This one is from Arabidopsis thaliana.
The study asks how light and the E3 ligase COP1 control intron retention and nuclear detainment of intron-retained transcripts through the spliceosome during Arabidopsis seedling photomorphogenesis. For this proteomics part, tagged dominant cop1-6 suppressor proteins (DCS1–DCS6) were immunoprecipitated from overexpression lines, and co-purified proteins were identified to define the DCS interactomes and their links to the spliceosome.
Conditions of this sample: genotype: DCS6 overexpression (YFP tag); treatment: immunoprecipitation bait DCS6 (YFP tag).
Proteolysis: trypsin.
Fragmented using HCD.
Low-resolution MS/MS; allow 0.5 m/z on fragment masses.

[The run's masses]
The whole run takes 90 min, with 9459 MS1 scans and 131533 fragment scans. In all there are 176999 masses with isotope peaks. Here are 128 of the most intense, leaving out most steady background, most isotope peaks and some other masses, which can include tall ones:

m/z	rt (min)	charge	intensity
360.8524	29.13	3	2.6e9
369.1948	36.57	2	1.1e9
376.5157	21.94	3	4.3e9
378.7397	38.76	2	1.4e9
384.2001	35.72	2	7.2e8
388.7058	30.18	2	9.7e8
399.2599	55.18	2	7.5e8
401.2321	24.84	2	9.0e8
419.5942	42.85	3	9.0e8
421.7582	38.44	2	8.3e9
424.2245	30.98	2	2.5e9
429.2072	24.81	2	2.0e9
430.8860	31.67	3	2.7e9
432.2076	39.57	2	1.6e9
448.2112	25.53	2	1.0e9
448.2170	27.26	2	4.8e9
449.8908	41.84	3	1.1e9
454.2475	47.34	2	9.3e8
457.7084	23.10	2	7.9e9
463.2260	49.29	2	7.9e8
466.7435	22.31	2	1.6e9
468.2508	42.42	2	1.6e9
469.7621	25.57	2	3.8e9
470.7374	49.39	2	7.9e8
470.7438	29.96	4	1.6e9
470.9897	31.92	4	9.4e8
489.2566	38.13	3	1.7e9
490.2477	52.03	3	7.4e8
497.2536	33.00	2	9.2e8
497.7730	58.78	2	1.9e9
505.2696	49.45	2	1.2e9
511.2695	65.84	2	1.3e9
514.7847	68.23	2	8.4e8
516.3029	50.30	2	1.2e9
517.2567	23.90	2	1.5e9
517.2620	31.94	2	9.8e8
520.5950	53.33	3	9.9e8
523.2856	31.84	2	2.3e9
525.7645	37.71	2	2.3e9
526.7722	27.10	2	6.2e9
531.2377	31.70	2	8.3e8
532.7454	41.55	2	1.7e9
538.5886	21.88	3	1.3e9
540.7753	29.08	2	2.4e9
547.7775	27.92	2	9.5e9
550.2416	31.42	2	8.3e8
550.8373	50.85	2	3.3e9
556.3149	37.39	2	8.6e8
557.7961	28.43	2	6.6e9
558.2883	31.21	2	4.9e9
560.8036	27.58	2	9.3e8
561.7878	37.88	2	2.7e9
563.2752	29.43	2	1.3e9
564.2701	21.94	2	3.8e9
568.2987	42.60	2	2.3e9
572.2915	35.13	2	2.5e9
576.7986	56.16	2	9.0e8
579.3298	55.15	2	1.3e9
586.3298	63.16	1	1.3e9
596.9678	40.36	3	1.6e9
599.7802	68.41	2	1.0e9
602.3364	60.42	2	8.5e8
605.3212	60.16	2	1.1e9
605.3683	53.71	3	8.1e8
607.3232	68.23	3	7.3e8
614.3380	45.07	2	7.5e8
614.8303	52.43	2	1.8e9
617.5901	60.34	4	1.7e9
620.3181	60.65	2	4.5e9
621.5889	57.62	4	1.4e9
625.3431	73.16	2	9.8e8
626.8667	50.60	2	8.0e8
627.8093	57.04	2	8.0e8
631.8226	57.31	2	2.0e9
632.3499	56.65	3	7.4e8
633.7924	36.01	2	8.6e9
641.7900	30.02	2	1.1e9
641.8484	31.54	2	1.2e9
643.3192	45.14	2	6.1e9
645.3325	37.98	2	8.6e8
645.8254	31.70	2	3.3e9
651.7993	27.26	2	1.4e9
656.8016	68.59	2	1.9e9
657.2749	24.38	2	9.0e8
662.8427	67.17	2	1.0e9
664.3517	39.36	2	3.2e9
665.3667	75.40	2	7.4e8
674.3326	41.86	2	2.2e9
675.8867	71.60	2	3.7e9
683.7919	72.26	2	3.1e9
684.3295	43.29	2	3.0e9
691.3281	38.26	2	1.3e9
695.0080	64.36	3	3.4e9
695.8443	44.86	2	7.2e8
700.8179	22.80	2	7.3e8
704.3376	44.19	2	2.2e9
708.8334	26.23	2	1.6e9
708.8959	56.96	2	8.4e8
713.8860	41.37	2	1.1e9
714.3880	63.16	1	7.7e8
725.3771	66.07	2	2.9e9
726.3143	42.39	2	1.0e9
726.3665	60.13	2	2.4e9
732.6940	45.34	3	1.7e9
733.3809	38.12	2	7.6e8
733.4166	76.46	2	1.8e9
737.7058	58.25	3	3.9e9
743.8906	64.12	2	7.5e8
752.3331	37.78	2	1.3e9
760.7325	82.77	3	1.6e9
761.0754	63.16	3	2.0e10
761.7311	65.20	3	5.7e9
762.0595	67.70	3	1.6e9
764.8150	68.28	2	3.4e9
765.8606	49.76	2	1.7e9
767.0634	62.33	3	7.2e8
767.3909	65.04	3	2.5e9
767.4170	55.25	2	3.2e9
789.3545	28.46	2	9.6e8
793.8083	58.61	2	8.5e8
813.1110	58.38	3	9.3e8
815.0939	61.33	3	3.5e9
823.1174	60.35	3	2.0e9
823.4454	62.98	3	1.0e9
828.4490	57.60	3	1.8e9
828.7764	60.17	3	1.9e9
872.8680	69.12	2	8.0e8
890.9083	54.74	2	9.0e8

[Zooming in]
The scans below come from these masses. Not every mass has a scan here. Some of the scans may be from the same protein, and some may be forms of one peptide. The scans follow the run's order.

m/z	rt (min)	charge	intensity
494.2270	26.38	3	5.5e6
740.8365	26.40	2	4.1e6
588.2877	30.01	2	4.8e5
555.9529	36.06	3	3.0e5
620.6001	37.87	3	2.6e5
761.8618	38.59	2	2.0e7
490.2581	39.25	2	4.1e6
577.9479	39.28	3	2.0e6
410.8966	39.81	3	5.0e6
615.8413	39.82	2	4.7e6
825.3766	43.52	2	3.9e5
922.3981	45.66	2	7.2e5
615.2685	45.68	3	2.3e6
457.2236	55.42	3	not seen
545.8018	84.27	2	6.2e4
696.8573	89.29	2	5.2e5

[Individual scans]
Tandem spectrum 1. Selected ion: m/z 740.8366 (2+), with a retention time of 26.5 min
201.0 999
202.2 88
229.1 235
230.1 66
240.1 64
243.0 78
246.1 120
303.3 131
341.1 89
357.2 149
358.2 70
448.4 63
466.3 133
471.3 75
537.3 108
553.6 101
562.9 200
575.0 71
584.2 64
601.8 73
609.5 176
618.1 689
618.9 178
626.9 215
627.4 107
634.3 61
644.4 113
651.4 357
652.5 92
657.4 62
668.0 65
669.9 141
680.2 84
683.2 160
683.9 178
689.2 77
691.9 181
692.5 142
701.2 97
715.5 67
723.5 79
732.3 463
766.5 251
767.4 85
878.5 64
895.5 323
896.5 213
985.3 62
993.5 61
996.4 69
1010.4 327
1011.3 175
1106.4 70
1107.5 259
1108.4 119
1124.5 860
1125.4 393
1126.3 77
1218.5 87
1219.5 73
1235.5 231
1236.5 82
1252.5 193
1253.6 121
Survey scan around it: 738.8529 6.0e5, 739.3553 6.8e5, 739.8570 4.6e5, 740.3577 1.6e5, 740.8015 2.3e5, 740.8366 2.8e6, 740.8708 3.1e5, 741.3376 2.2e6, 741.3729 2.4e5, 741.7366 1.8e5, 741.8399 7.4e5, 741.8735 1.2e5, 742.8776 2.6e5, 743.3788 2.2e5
Top candidate: DLQNDEDNAYRK
ID confidence: high
Interpreted peaks:
201.0,a(2)
229.1,b(2)
303.3,y(2)
357.2,b(3)
466.3,y(3)
471.3,b(4)
537.3,y(4)
562.9,y(9)^2
626.9,y(10)^2
634.3,y(5)-NH3
651.4,y(5)
652.5,y(5)+i
715.5,b(6)
732.3,p-H2O^2
766.5,y(6)
767.4,y(6)+i
878.5,y(7)-NH3
895.5,y(7)
896.5,y(7)+i
993.5,y(8)-NH3
1010.4,y(8)
1011.3,y(8)+i
1106.4,y(9)-H2O
1107.5,y(9)-NH3
1108.4,y(9)-NH3+i
1124.5,y(9)
1125.4,y(9)+i
1235.5,y(10)-NH3
1236.5,y(10)-NH3+i
1252.5,y(10)
1253.6,y(10)+i

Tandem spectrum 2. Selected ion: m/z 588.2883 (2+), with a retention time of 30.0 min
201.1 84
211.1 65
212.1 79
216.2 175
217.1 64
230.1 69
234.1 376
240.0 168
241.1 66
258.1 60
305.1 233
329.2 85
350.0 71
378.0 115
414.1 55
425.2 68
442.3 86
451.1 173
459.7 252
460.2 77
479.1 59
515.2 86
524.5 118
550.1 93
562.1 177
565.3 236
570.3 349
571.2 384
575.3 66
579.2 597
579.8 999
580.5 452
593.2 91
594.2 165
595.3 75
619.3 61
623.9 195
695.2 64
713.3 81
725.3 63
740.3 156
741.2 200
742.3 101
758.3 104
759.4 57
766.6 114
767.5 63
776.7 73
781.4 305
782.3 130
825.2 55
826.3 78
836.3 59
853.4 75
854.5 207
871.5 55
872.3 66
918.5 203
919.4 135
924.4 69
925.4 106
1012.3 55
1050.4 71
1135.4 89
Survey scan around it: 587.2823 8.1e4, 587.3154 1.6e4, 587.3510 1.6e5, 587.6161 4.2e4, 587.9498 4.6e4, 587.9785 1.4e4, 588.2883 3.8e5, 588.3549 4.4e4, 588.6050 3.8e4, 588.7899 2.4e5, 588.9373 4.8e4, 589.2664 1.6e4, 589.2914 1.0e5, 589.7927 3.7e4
Top candidate: QEHTDFLASK
ID confidence: high
Interpreted peaks:
216.2,y(2)-H2O
230.1,a(2)
234.1,y(2)
240.0,b(2)-H2O
258.1,b(2)
305.1,y(3)
378.0,b(3)-NH3
459.7,y(8)^2
479.1,b(4)-NH3
515.2,b(9)^2 or y(9)-H2O^2
524.5,y(9)^2
565.3,y(5)
579.2,p-H2O^2
593.2,b(5)-H2O
594.2,b(5)-NH3
595.3,b(5)-NH3+i
740.3,b(6)-H2O
741.2,b(6)-NH3
742.3,b(6)-NH3+i
758.3,b(6)
759.4,b(6)+i
781.4,y(7)
782.3,y(7)+i
853.4,b(7)-H2O
871.5,b(7)
918.5,y(8)
919.4,y(8)+i
924.4,b(8)-H2O
925.4,b(8)-NH3
1012.3,b(9)-NH3

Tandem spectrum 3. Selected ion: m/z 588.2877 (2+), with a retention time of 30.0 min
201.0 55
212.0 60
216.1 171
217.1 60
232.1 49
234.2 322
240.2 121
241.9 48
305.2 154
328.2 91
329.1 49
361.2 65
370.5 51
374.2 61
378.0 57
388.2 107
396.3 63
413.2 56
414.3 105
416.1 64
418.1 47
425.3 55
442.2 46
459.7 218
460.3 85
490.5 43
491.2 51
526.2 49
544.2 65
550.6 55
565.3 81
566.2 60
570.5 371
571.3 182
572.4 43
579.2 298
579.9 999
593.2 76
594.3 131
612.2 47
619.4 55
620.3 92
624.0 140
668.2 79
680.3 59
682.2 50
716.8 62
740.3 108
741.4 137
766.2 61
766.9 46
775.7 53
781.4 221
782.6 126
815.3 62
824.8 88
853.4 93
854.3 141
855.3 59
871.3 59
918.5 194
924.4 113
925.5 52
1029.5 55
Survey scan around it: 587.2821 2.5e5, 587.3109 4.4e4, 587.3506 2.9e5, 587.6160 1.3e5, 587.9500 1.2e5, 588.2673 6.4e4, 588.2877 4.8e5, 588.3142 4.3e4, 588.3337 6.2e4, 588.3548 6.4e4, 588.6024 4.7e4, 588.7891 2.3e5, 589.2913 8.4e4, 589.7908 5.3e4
The same precursor as scan 2 and at about the same time. Recurring here: that scan's y(2), y(3), y(5), y(7), y(8) and y(8)^2.
Top candidate: QEHTDFLASK
ID confidence: high
Interpreted peaks:
216.1,y(2)-H2O
234.2,y(2)
240.2,b(2)-H2O
305.2,y(3)
459.7,y(8)^2
565.3,y(5)
579.2,p-H2O^2
593.2,b(5)-H2O
594.3,b(5)-NH3
680.3,y(6)
740.3,b(6)-H2O
741.4,b(6)-NH3
781.4,y(7)
782.6,y(7)+i
853.4,b(7)-H2O
854.3,b(7)-NH3
855.3,b(7)-NH3+i
918.5,y(8)
924.4,b(8)-H2O

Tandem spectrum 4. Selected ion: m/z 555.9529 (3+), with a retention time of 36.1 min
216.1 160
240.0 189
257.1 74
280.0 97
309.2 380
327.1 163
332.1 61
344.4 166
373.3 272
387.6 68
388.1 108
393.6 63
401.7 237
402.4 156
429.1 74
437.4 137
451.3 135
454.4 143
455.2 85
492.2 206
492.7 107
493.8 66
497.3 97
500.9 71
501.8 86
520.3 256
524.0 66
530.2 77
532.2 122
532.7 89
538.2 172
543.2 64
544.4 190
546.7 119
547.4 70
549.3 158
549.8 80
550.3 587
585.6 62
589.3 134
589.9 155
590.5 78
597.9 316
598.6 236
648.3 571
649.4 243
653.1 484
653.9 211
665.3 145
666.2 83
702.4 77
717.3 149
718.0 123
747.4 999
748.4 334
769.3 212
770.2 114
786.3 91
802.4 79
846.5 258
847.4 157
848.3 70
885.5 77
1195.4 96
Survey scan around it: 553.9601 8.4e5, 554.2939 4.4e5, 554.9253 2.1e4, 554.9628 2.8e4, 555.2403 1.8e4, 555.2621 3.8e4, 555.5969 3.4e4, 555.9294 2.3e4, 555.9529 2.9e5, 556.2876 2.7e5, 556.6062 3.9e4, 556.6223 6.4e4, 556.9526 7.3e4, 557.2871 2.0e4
Top candidate: QSQQPNHVVQFPTR
ID confidence: high
Interpreted peaks:
216.1,b(2)
327.1,b(3)-NH3
344.4,b(3)
373.3,y(3)
401.7,b(7)-H2O^2
451.3,b(8)-H2O^2
492.2,y(8)^2
500.9,b(9)-H2O^2
520.3,y(4)
549.3,y(9)^2
550.3,p-H2O^3
597.9,y(10)^2
648.3,y(5)
649.4,y(5)+i
653.1,y(11)-H2O^2
665.3,b(6)-H2O
666.2,b(6)-H2O+i
747.4,y(6)
748.4,y(6)+i
769.3,y(13)^2
802.4,b(7)-H2O
846.5,y(7)
847.4,y(7)+i

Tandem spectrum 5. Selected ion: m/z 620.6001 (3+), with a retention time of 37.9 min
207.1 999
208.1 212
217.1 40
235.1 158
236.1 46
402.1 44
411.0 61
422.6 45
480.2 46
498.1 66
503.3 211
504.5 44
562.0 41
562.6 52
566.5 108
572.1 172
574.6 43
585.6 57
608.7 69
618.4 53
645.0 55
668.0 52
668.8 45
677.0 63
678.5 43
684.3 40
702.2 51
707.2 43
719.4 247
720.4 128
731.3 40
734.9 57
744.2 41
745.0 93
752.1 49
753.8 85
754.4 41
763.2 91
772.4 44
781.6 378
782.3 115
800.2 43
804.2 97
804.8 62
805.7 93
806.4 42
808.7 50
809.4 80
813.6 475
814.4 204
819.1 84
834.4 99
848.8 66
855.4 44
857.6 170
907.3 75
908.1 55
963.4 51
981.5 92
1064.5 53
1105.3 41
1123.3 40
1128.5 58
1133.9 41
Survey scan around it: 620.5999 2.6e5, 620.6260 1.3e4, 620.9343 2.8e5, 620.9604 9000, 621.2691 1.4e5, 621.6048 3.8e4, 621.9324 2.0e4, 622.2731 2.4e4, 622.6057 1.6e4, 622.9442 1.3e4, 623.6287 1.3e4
Top candidate: SFTGDHSM[+15.9949]FDTDTVQR
ID confidence: high
Interpreted peaks:
207.1,a(2)
217.1,b(2)-H2O
235.1,b(2)
480.2,a(5)
503.3,y(4)
504.5,y(4)+i
618.4,y(5)
677.0,y(11)^2
719.4,y(6)
720.4,y(6)+i
753.8,y(13)-H2O^2
763.2,y(13)^2
813.6,y(14)^2
834.4,y(7)
981.5,y(8)
1128.5,y(9)

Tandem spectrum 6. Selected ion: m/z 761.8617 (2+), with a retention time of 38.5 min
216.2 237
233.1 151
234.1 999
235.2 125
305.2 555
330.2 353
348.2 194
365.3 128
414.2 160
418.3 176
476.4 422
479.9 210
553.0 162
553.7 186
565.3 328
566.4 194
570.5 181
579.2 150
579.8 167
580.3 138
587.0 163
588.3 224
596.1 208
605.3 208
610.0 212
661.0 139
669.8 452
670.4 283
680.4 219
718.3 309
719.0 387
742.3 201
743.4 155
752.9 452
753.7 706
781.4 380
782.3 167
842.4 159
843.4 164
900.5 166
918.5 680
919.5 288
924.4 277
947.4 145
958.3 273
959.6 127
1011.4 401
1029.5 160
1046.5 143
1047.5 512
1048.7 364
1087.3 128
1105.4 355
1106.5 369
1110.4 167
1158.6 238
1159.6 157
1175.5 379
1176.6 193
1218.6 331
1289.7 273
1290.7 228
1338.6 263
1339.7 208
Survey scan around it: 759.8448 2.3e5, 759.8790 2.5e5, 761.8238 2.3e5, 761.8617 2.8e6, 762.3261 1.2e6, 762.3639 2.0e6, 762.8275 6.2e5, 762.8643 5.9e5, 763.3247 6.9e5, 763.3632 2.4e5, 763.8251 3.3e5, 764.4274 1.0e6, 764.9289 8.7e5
Compared with scan 2, the neutral mass is about 347.15 Da heavier. Shared peaks include scan 2's y(2), y(3), y(5), y(7) and y(8). Shifted by that mass: scan 2's b(2) to 605.3 (b(5) here), b(6) to 1105.4 (b(9) here), b(7) to 1218.6 (b(10) here).
Top candidate: SPYQEHTDFLASK
ID confidence: high
Interpreted peaks:
216.2,y(2)-H2O
234.1,y(2)
305.2,y(3)
330.2,b(3)-H2O
348.2,b(3)
418.3,y(4)
565.3,y(5)
588.3,b(5)-NH3 or y(10)^2
605.3,b(5)
610.0,b(10)^2
669.8,y(11)^2
680.4,y(6)
718.3,y(12)^2
742.3,b(6)
752.9,p-H2O^2
781.4,y(7)
782.3,y(7)+i
843.4,b(7)
900.5,y(8)-H2O
918.5,y(8)
919.5,y(8)+i
958.3,b(8)
1029.5,y(9)-H2O
1047.5,y(9)
1048.7,y(9)+i
1105.4,b(9)
1158.6,y(10)-NH3
1159.6,y(10)-NH3+i
1175.5,y(10)
1176.6,y(10)+i
1218.6,b(10)
1289.7,b(11)
1290.7,b(11)+i
1338.6,y(11)
1339.7,y(11)+i

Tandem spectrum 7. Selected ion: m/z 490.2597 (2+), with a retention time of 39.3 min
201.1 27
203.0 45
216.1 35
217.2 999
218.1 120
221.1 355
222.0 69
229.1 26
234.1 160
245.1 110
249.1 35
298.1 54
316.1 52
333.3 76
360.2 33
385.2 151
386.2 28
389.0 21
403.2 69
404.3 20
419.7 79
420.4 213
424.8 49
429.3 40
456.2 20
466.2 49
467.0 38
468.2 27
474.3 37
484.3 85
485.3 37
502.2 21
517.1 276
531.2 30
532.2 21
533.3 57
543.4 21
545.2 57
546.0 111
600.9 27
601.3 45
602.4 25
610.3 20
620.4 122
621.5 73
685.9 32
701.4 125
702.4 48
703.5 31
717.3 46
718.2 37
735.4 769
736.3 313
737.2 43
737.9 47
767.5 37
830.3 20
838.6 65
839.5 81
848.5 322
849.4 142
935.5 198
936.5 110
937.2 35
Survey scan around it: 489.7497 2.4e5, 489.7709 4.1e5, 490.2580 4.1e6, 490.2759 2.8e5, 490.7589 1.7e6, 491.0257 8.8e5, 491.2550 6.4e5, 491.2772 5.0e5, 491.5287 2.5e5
Top candidate: MIDSISVSK
ID confidence: high
Interpreted peaks:
216.1,y(2)-H2O
217.2,a(2)
234.1,y(2)
245.1,b(2)
333.3,y(3)
360.2,b(3)
403.2,y(4)-NH3
404.3,y(4)-NH3+i
420.4,y(4)
429.3,b(4)-H2O
533.3,y(5)
620.4,y(6)
735.4,y(7)
736.3,y(7)+i
848.5,y(8)
849.4,y(8)+i

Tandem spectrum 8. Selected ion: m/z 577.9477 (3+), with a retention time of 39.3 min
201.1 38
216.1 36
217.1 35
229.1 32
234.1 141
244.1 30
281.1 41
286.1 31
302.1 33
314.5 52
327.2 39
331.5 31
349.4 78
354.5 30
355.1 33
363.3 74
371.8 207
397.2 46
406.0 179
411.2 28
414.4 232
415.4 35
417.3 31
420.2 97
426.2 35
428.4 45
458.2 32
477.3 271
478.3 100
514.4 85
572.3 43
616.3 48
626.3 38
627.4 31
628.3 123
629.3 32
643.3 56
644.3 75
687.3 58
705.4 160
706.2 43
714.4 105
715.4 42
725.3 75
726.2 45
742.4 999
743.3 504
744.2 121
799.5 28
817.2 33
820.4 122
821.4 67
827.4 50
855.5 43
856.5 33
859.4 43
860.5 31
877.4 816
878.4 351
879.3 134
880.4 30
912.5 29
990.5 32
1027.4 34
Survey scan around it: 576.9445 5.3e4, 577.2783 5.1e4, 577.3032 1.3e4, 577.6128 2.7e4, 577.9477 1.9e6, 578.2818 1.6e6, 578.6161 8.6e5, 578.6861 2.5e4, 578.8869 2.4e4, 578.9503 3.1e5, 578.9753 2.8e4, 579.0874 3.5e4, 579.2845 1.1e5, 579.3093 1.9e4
Top candidate: VERENNIGDEVGWSK
ID confidence: high
Interpreted peaks:
201.1,a(2)
229.1,b(2)
234.1,y(2)
371.8,b(6)^2
420.2,y(3)
428.4,b(7)^2
477.3,y(4)
478.3,y(4)+i
514.4,b(9)^2 or b(4)
628.3,b(5) or b(11)^2
705.4,y(6)
706.2,y(6)+i
714.4,a(6)
725.3,b(6)-NH3
726.2,b(6)-NH3+i
742.4,b(6)
743.3,b(6)+i
820.4,y(7)
821.4,y(7)+i
855.5,b(7)
859.4,y(8)-H2O
877.4,y(8)
878.4,y(8)+i
912.5,b(8)
990.5,y(9)
1027.4,b(9)

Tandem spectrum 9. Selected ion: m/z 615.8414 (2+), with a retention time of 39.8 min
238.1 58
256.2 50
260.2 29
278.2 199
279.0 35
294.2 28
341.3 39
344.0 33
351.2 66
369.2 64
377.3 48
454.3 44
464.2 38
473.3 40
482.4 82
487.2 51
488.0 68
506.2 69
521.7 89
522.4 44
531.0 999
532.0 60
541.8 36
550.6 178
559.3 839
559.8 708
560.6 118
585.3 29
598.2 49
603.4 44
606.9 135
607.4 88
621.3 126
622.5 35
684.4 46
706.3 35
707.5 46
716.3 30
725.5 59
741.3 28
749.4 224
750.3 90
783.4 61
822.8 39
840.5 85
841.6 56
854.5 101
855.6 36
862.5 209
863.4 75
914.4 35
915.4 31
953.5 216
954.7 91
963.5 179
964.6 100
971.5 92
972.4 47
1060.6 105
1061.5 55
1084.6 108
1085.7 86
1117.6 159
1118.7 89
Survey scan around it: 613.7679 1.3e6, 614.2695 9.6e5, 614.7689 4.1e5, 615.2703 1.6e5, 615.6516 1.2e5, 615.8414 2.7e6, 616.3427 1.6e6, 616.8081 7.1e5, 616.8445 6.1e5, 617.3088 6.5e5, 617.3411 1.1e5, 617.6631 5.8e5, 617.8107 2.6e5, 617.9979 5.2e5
Top candidate: IGPTLKDEVMK
ID confidence: high
Interpreted peaks:
260.2,y(2)-H2O
278.2,y(2)
341.3,a(4)
351.2,b(4)-H2O
369.2,b(4)
377.3,y(3)
454.3,a(5)
464.2,b(5)-H2O
482.4,y(8)^2 or b(5)
506.2,y(4)
521.7,y(9)-H2O^2
531.0,y(9)^2
559.3,y(10)^2
603.4,y(5)-H2O
606.9,p-H2O^2
621.3,y(5)
707.5,b(7)-H2O
725.5,b(7)
749.4,y(6)
750.3,y(6)+i
854.5,b(8)
855.6,b(8)+i
862.5,y(7)
863.4,y(7)+i
953.5,b(9)
963.5,y(8)
964.6,y(8)+i
1060.6,y(9)
1061.5,y(9)+i
1084.6,b(10)
1085.7,b(10)+i
1117.6,y(10)
1118.7,y(10)+i

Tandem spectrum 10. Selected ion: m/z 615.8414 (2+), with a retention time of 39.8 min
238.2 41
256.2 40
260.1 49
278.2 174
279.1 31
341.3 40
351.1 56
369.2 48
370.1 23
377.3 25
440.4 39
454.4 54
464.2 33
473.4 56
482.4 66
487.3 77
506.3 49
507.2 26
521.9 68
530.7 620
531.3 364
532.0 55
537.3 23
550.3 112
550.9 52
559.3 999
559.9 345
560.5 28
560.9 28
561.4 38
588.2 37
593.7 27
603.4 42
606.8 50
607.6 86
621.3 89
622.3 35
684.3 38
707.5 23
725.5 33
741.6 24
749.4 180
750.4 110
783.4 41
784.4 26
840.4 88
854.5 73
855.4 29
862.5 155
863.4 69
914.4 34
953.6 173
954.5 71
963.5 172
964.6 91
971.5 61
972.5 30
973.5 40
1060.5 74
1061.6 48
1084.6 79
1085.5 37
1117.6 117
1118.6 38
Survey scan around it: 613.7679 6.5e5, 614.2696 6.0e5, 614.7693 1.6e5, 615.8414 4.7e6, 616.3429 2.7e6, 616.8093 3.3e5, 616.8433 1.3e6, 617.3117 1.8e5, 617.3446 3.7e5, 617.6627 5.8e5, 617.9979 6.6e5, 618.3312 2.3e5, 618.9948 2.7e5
Same precursor as scan 9 and at about the same time. Shared peaks include scan 9's y(5), y(6), y(7), y(8), y(9), y(9)^2, y(10) and y(10)^2.
Top candidate: IGPTLKDEVMK
ID confidence: high
Interpreted peaks:
260.1,y(2)-H2O
278.2,y(2)
341.3,a(4)
351.1,b(4)-H2O
369.2,b(4)
377.3,y(3)
464.2,b(5)-H2O
506.3,y(4)
530.7,y(9)^2
550.3,y(10)-H2O^2
559.3,y(10)^2
603.4,y(5)-H2O
621.3,y(5)
622.3,y(5)+i
707.5,b(7)-H2O
725.5,b(7)
749.4,y(6)
750.4,y(6)+i
854.5,b(8)
855.4,b(8)+i
862.5,y(7)
863.4,y(7)+i
953.6,b(9)
954.5,b(9)+i
963.5,y(8)
964.6,y(8)+i
1060.5,y(9)
1061.6,y(9)+i
1084.6,b(10)
1085.5,b(10)+i
1117.6,y(10)
1118.6,y(10)+i

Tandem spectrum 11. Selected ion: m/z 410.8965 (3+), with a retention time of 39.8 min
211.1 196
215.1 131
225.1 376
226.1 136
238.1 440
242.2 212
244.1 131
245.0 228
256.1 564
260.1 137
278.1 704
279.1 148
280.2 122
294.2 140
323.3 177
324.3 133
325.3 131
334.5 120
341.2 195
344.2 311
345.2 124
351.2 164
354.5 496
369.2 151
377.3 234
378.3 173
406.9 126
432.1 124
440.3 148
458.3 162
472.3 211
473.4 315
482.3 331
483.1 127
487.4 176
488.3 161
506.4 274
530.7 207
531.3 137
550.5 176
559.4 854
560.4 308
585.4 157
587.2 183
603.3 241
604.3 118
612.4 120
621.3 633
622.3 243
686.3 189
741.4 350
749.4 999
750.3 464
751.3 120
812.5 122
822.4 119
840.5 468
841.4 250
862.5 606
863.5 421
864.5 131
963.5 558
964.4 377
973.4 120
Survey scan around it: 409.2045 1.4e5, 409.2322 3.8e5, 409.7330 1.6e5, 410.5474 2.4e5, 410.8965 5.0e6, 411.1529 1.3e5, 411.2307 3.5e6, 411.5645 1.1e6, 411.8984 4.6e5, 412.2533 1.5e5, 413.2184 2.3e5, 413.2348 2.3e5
Same neutral mass as scan 9, at another charge and at about the same time. The peaks in common include scan 9's y(3), y(4), y(5), y(6), y(7), y(8), y(9)^2 and y(10)^2.
Top candidate: IGPTLKDEVMK
ID confidence: high
Interpreted peaks:
278.1,y(2)
341.2,a(4)
351.2,b(4)-H2O
354.5,y(9)^3 or b(7)-H2O^2
369.2,b(4)
377.3,y(3)
482.3,b(5) or y(8)^2
506.4,y(4)
530.7,y(9)^2
559.4,y(10)^2
621.3,y(5)
622.3,y(5)+i
749.4,y(6)
750.3,y(6)+i
862.5,y(7)
863.5,y(7)+i
963.5,y(8)
964.4,y(8)+i

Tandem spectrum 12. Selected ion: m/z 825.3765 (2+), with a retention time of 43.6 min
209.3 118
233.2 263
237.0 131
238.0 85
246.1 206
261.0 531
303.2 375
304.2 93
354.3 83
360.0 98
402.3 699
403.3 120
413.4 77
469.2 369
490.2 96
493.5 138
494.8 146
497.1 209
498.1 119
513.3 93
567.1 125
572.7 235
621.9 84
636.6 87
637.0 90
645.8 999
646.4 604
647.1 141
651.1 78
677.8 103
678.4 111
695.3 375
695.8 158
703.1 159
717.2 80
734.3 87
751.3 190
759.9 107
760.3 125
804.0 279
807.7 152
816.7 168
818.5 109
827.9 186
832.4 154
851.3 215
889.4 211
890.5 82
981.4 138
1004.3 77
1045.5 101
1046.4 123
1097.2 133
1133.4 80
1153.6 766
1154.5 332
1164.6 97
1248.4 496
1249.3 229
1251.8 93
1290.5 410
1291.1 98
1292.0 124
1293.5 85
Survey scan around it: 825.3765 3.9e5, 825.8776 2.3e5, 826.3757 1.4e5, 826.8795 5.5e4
Top candidate: MEVHGDYTAEDVGVK
ID confidence: high
Interpreted peaks:
233.2,a(2)
246.1,y(2)
261.0,b(2)
303.2,y(3)
360.0,b(3)
402.3,y(4)
403.3,y(4)+i
469.2,a(4)
497.1,b(4)
645.8,y(12)^2
646.4,y(6)
651.1,b(6)-H2O
695.3,y(13)^2
717.2,y(7)
759.9,y(14)^2
818.5,y(8)
832.4,b(7)
981.4,y(9)
1004.3,b(9)
1133.4,b(10)
1153.6,y(11)
1154.5,y(11)+i
1248.4,b(11)
1249.3,b(11)+i
1290.5,y(12)

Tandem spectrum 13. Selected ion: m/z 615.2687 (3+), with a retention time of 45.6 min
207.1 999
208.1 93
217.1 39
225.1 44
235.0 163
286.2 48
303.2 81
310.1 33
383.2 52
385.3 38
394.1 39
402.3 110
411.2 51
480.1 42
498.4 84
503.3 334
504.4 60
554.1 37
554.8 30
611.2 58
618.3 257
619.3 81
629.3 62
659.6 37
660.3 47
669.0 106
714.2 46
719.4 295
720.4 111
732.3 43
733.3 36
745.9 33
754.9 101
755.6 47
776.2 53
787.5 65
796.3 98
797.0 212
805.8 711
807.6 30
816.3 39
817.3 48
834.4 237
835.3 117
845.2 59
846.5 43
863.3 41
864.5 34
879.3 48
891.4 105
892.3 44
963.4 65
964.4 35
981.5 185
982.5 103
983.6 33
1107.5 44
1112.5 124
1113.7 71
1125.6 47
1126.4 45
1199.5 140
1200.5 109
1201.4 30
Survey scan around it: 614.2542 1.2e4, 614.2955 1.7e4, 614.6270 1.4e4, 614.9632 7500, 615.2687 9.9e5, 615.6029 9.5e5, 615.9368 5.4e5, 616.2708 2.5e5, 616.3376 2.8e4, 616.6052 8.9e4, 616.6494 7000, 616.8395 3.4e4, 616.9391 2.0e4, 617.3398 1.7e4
Against scan 5, the neutral mass is about 15.99 Da lighter. Shared peaks include that scan's b(2), y(4), y(5), y(6), y(7) and y(8). Moved by the same mass, divided by the ion's charge: that scan's y(9) to 1112.5, y(11)^2 to 669.0, y(13)^2 to 754.9, y(14)^2 to 805.8.
Top candidate: SFTGDHSMFDTDTVQR
ID confidence: high
Interpreted peaks:
207.1,a(2)
217.1,b(2)-H2O
235.0,b(2)
286.2,y(2)-NH3
303.2,y(2)
385.3,y(3)-NH3
402.3,y(3)
503.3,y(4)
504.4,y(4)+i
618.3,y(5)
619.3,y(5)+i
669.0,y(11)^2
714.2,b(7)-H2O
719.4,y(6)
720.4,y(6)+i
732.3,b(7)
754.9,y(13)^2
796.3,y(14)-H2O^2
805.8,y(14)^2
816.3,y(7)-H2O
834.4,y(7)
863.3,b(8)
981.5,y(8)
982.5,y(8)+i
1107.5,b(10)-H2O
1112.5,y(9)
1113.7,y(9)+i
1125.6,b(10)
1199.5,y(10)
1200.5,y(10)+i

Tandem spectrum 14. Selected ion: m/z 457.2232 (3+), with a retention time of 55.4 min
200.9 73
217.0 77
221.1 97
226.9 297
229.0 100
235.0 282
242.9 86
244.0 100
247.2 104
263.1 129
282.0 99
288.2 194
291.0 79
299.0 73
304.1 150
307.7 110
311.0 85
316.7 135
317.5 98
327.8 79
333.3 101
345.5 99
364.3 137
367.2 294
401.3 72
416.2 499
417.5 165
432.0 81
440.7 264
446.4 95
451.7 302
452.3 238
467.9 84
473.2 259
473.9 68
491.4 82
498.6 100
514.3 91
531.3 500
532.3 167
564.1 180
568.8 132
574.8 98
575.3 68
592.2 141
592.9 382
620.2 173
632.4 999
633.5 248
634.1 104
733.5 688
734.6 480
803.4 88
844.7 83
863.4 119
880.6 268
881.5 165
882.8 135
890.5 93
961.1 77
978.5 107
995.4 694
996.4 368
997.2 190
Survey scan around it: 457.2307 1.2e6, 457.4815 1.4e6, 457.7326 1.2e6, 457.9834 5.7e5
Top candidate: WGMDFTTDKLR
ID confidence: high
Interpreted peaks:
288.2,y(2)
316.7,y(5)^2
367.2,y(6)^2
416.2,y(3)
440.7,y(7)^2
514.3,y(4)-NH3
531.3,y(4)
532.3,y(4)+i
564.1,y(9)^2
592.2,y(10)^2
632.4,y(5)
633.5,y(5)+i
733.5,y(6)
863.4,y(7)-NH3
880.6,y(7)
881.5,y(7)+i
995.4,y(8)
996.4,y(8)+i

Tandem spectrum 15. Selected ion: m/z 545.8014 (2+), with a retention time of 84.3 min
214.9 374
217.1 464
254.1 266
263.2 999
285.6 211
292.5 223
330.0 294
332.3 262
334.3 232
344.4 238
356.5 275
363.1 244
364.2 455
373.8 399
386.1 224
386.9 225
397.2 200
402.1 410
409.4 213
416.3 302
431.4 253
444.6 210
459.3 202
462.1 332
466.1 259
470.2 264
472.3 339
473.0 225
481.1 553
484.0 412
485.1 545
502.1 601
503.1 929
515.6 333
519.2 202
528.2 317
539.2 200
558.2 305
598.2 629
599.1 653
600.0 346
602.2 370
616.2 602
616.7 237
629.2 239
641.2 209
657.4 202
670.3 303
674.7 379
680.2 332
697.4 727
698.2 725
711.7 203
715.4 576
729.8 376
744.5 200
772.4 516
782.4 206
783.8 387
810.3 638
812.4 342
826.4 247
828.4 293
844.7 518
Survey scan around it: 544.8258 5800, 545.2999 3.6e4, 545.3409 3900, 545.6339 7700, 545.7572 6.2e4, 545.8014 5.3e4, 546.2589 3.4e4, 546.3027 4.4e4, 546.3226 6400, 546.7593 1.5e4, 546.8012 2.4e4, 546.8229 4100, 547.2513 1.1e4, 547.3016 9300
Top candidate: QYGLGPVLML
ID confidence: high
Interpreted peaks:
263.2,y(2)
332.3,b(3)-NH3
462.1,b(4)
519.2,b(5)
616.2,b(6)
629.2,y(6)
715.4,b(7)
828.4,b(8)

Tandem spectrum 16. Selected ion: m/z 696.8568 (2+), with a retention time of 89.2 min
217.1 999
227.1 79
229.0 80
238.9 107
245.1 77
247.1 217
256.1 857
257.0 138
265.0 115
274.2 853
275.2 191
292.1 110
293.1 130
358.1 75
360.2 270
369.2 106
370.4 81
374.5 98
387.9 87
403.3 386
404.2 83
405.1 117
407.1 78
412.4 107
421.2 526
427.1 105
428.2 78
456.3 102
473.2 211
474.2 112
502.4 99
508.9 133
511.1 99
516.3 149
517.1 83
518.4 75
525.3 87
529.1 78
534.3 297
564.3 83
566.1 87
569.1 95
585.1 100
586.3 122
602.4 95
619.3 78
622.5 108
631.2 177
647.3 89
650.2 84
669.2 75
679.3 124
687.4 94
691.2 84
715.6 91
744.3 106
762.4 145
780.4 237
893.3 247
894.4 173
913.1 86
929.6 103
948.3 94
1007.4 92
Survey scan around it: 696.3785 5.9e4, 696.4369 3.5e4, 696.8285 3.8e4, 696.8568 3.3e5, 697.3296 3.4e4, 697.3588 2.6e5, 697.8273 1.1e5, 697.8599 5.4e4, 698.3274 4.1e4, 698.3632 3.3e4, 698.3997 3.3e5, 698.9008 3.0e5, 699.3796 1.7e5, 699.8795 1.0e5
Top candidate: EYQIIDMLIGPT
ID confidence: high
Interpreted peaks:
217.1,y(2)
256.1,y(3)-H2O
265.0,a(2)
274.2,y(3)
293.1,b(2)
403.3,b(3)-H2O
421.2,b(3)
516.3,b(4)-H2O
534.3,b(4)
619.3,a(5)
631.2,y(6)
647.3,b(5)
744.3,b(6)-H2O
762.4,b(6)

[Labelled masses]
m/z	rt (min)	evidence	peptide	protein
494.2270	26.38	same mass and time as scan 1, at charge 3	DLQNDEDNAYRK	RPS3AB
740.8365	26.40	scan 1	DLQNDEDNAYRK	RPS3AB
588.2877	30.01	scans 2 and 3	QEHTDFLASK	RPS2C
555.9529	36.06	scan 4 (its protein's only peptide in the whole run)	QSQQPNHVVQFPTR	BAM8 (rests on one peptide)
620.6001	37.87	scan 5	SFTGDHSM[+15.9949]FDTDTVQR	SR1IP1
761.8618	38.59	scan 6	SPYQEHTDFLASK	RPS2C
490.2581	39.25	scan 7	MIDSISVSK	VPS45
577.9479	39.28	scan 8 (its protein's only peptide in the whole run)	VERENNIGDEVGWSK	Late embryogenesis abundant protein (LEA) family protein (F4IYB7) (rests on one peptide)
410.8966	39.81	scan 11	IGPTLKDEVMK	RPS2C
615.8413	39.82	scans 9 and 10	IGPTLKDEVMK	RPS2C
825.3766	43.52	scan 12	MEVHGDYTAEDVGVK	RPS3AB
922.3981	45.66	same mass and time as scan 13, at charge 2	SFTGDHSMFDTDTVQR	SR1IP1
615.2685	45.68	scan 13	SFTGDHSMFDTDTVQR	SR1IP1
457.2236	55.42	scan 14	WGMDFTTDKLR	RPS3AB (or a close relative)
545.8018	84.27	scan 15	QYGLGPVLML	SR1IP1
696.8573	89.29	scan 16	EYQIIDMLIGPT	RPS2C

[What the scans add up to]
- Scans 1, 12 and 14: 3 peptides of Small ribosomal subunit protein eS1y (RPS3AB, Q42262). These scans cover residues 72-83, 101-111 and 229-243 of its 262 residues. 1 of the peptides could also come from a close relative.
- Scans 2, 3, 6, 9, 10, 11 and 16: 4 peptides of Small ribosomal subunit protein uS5x (RPS2C, P49688). These scans cover residues 84-102 and 258-270 of its 285 residues.
- Scans 5, 13 and 15: 2 peptides of BTB/POZ domain-containing protein SR1IP1 (SR1IP1, Q66GP0). These scans cover residues 229-238 and 330-345 of its 604 residues.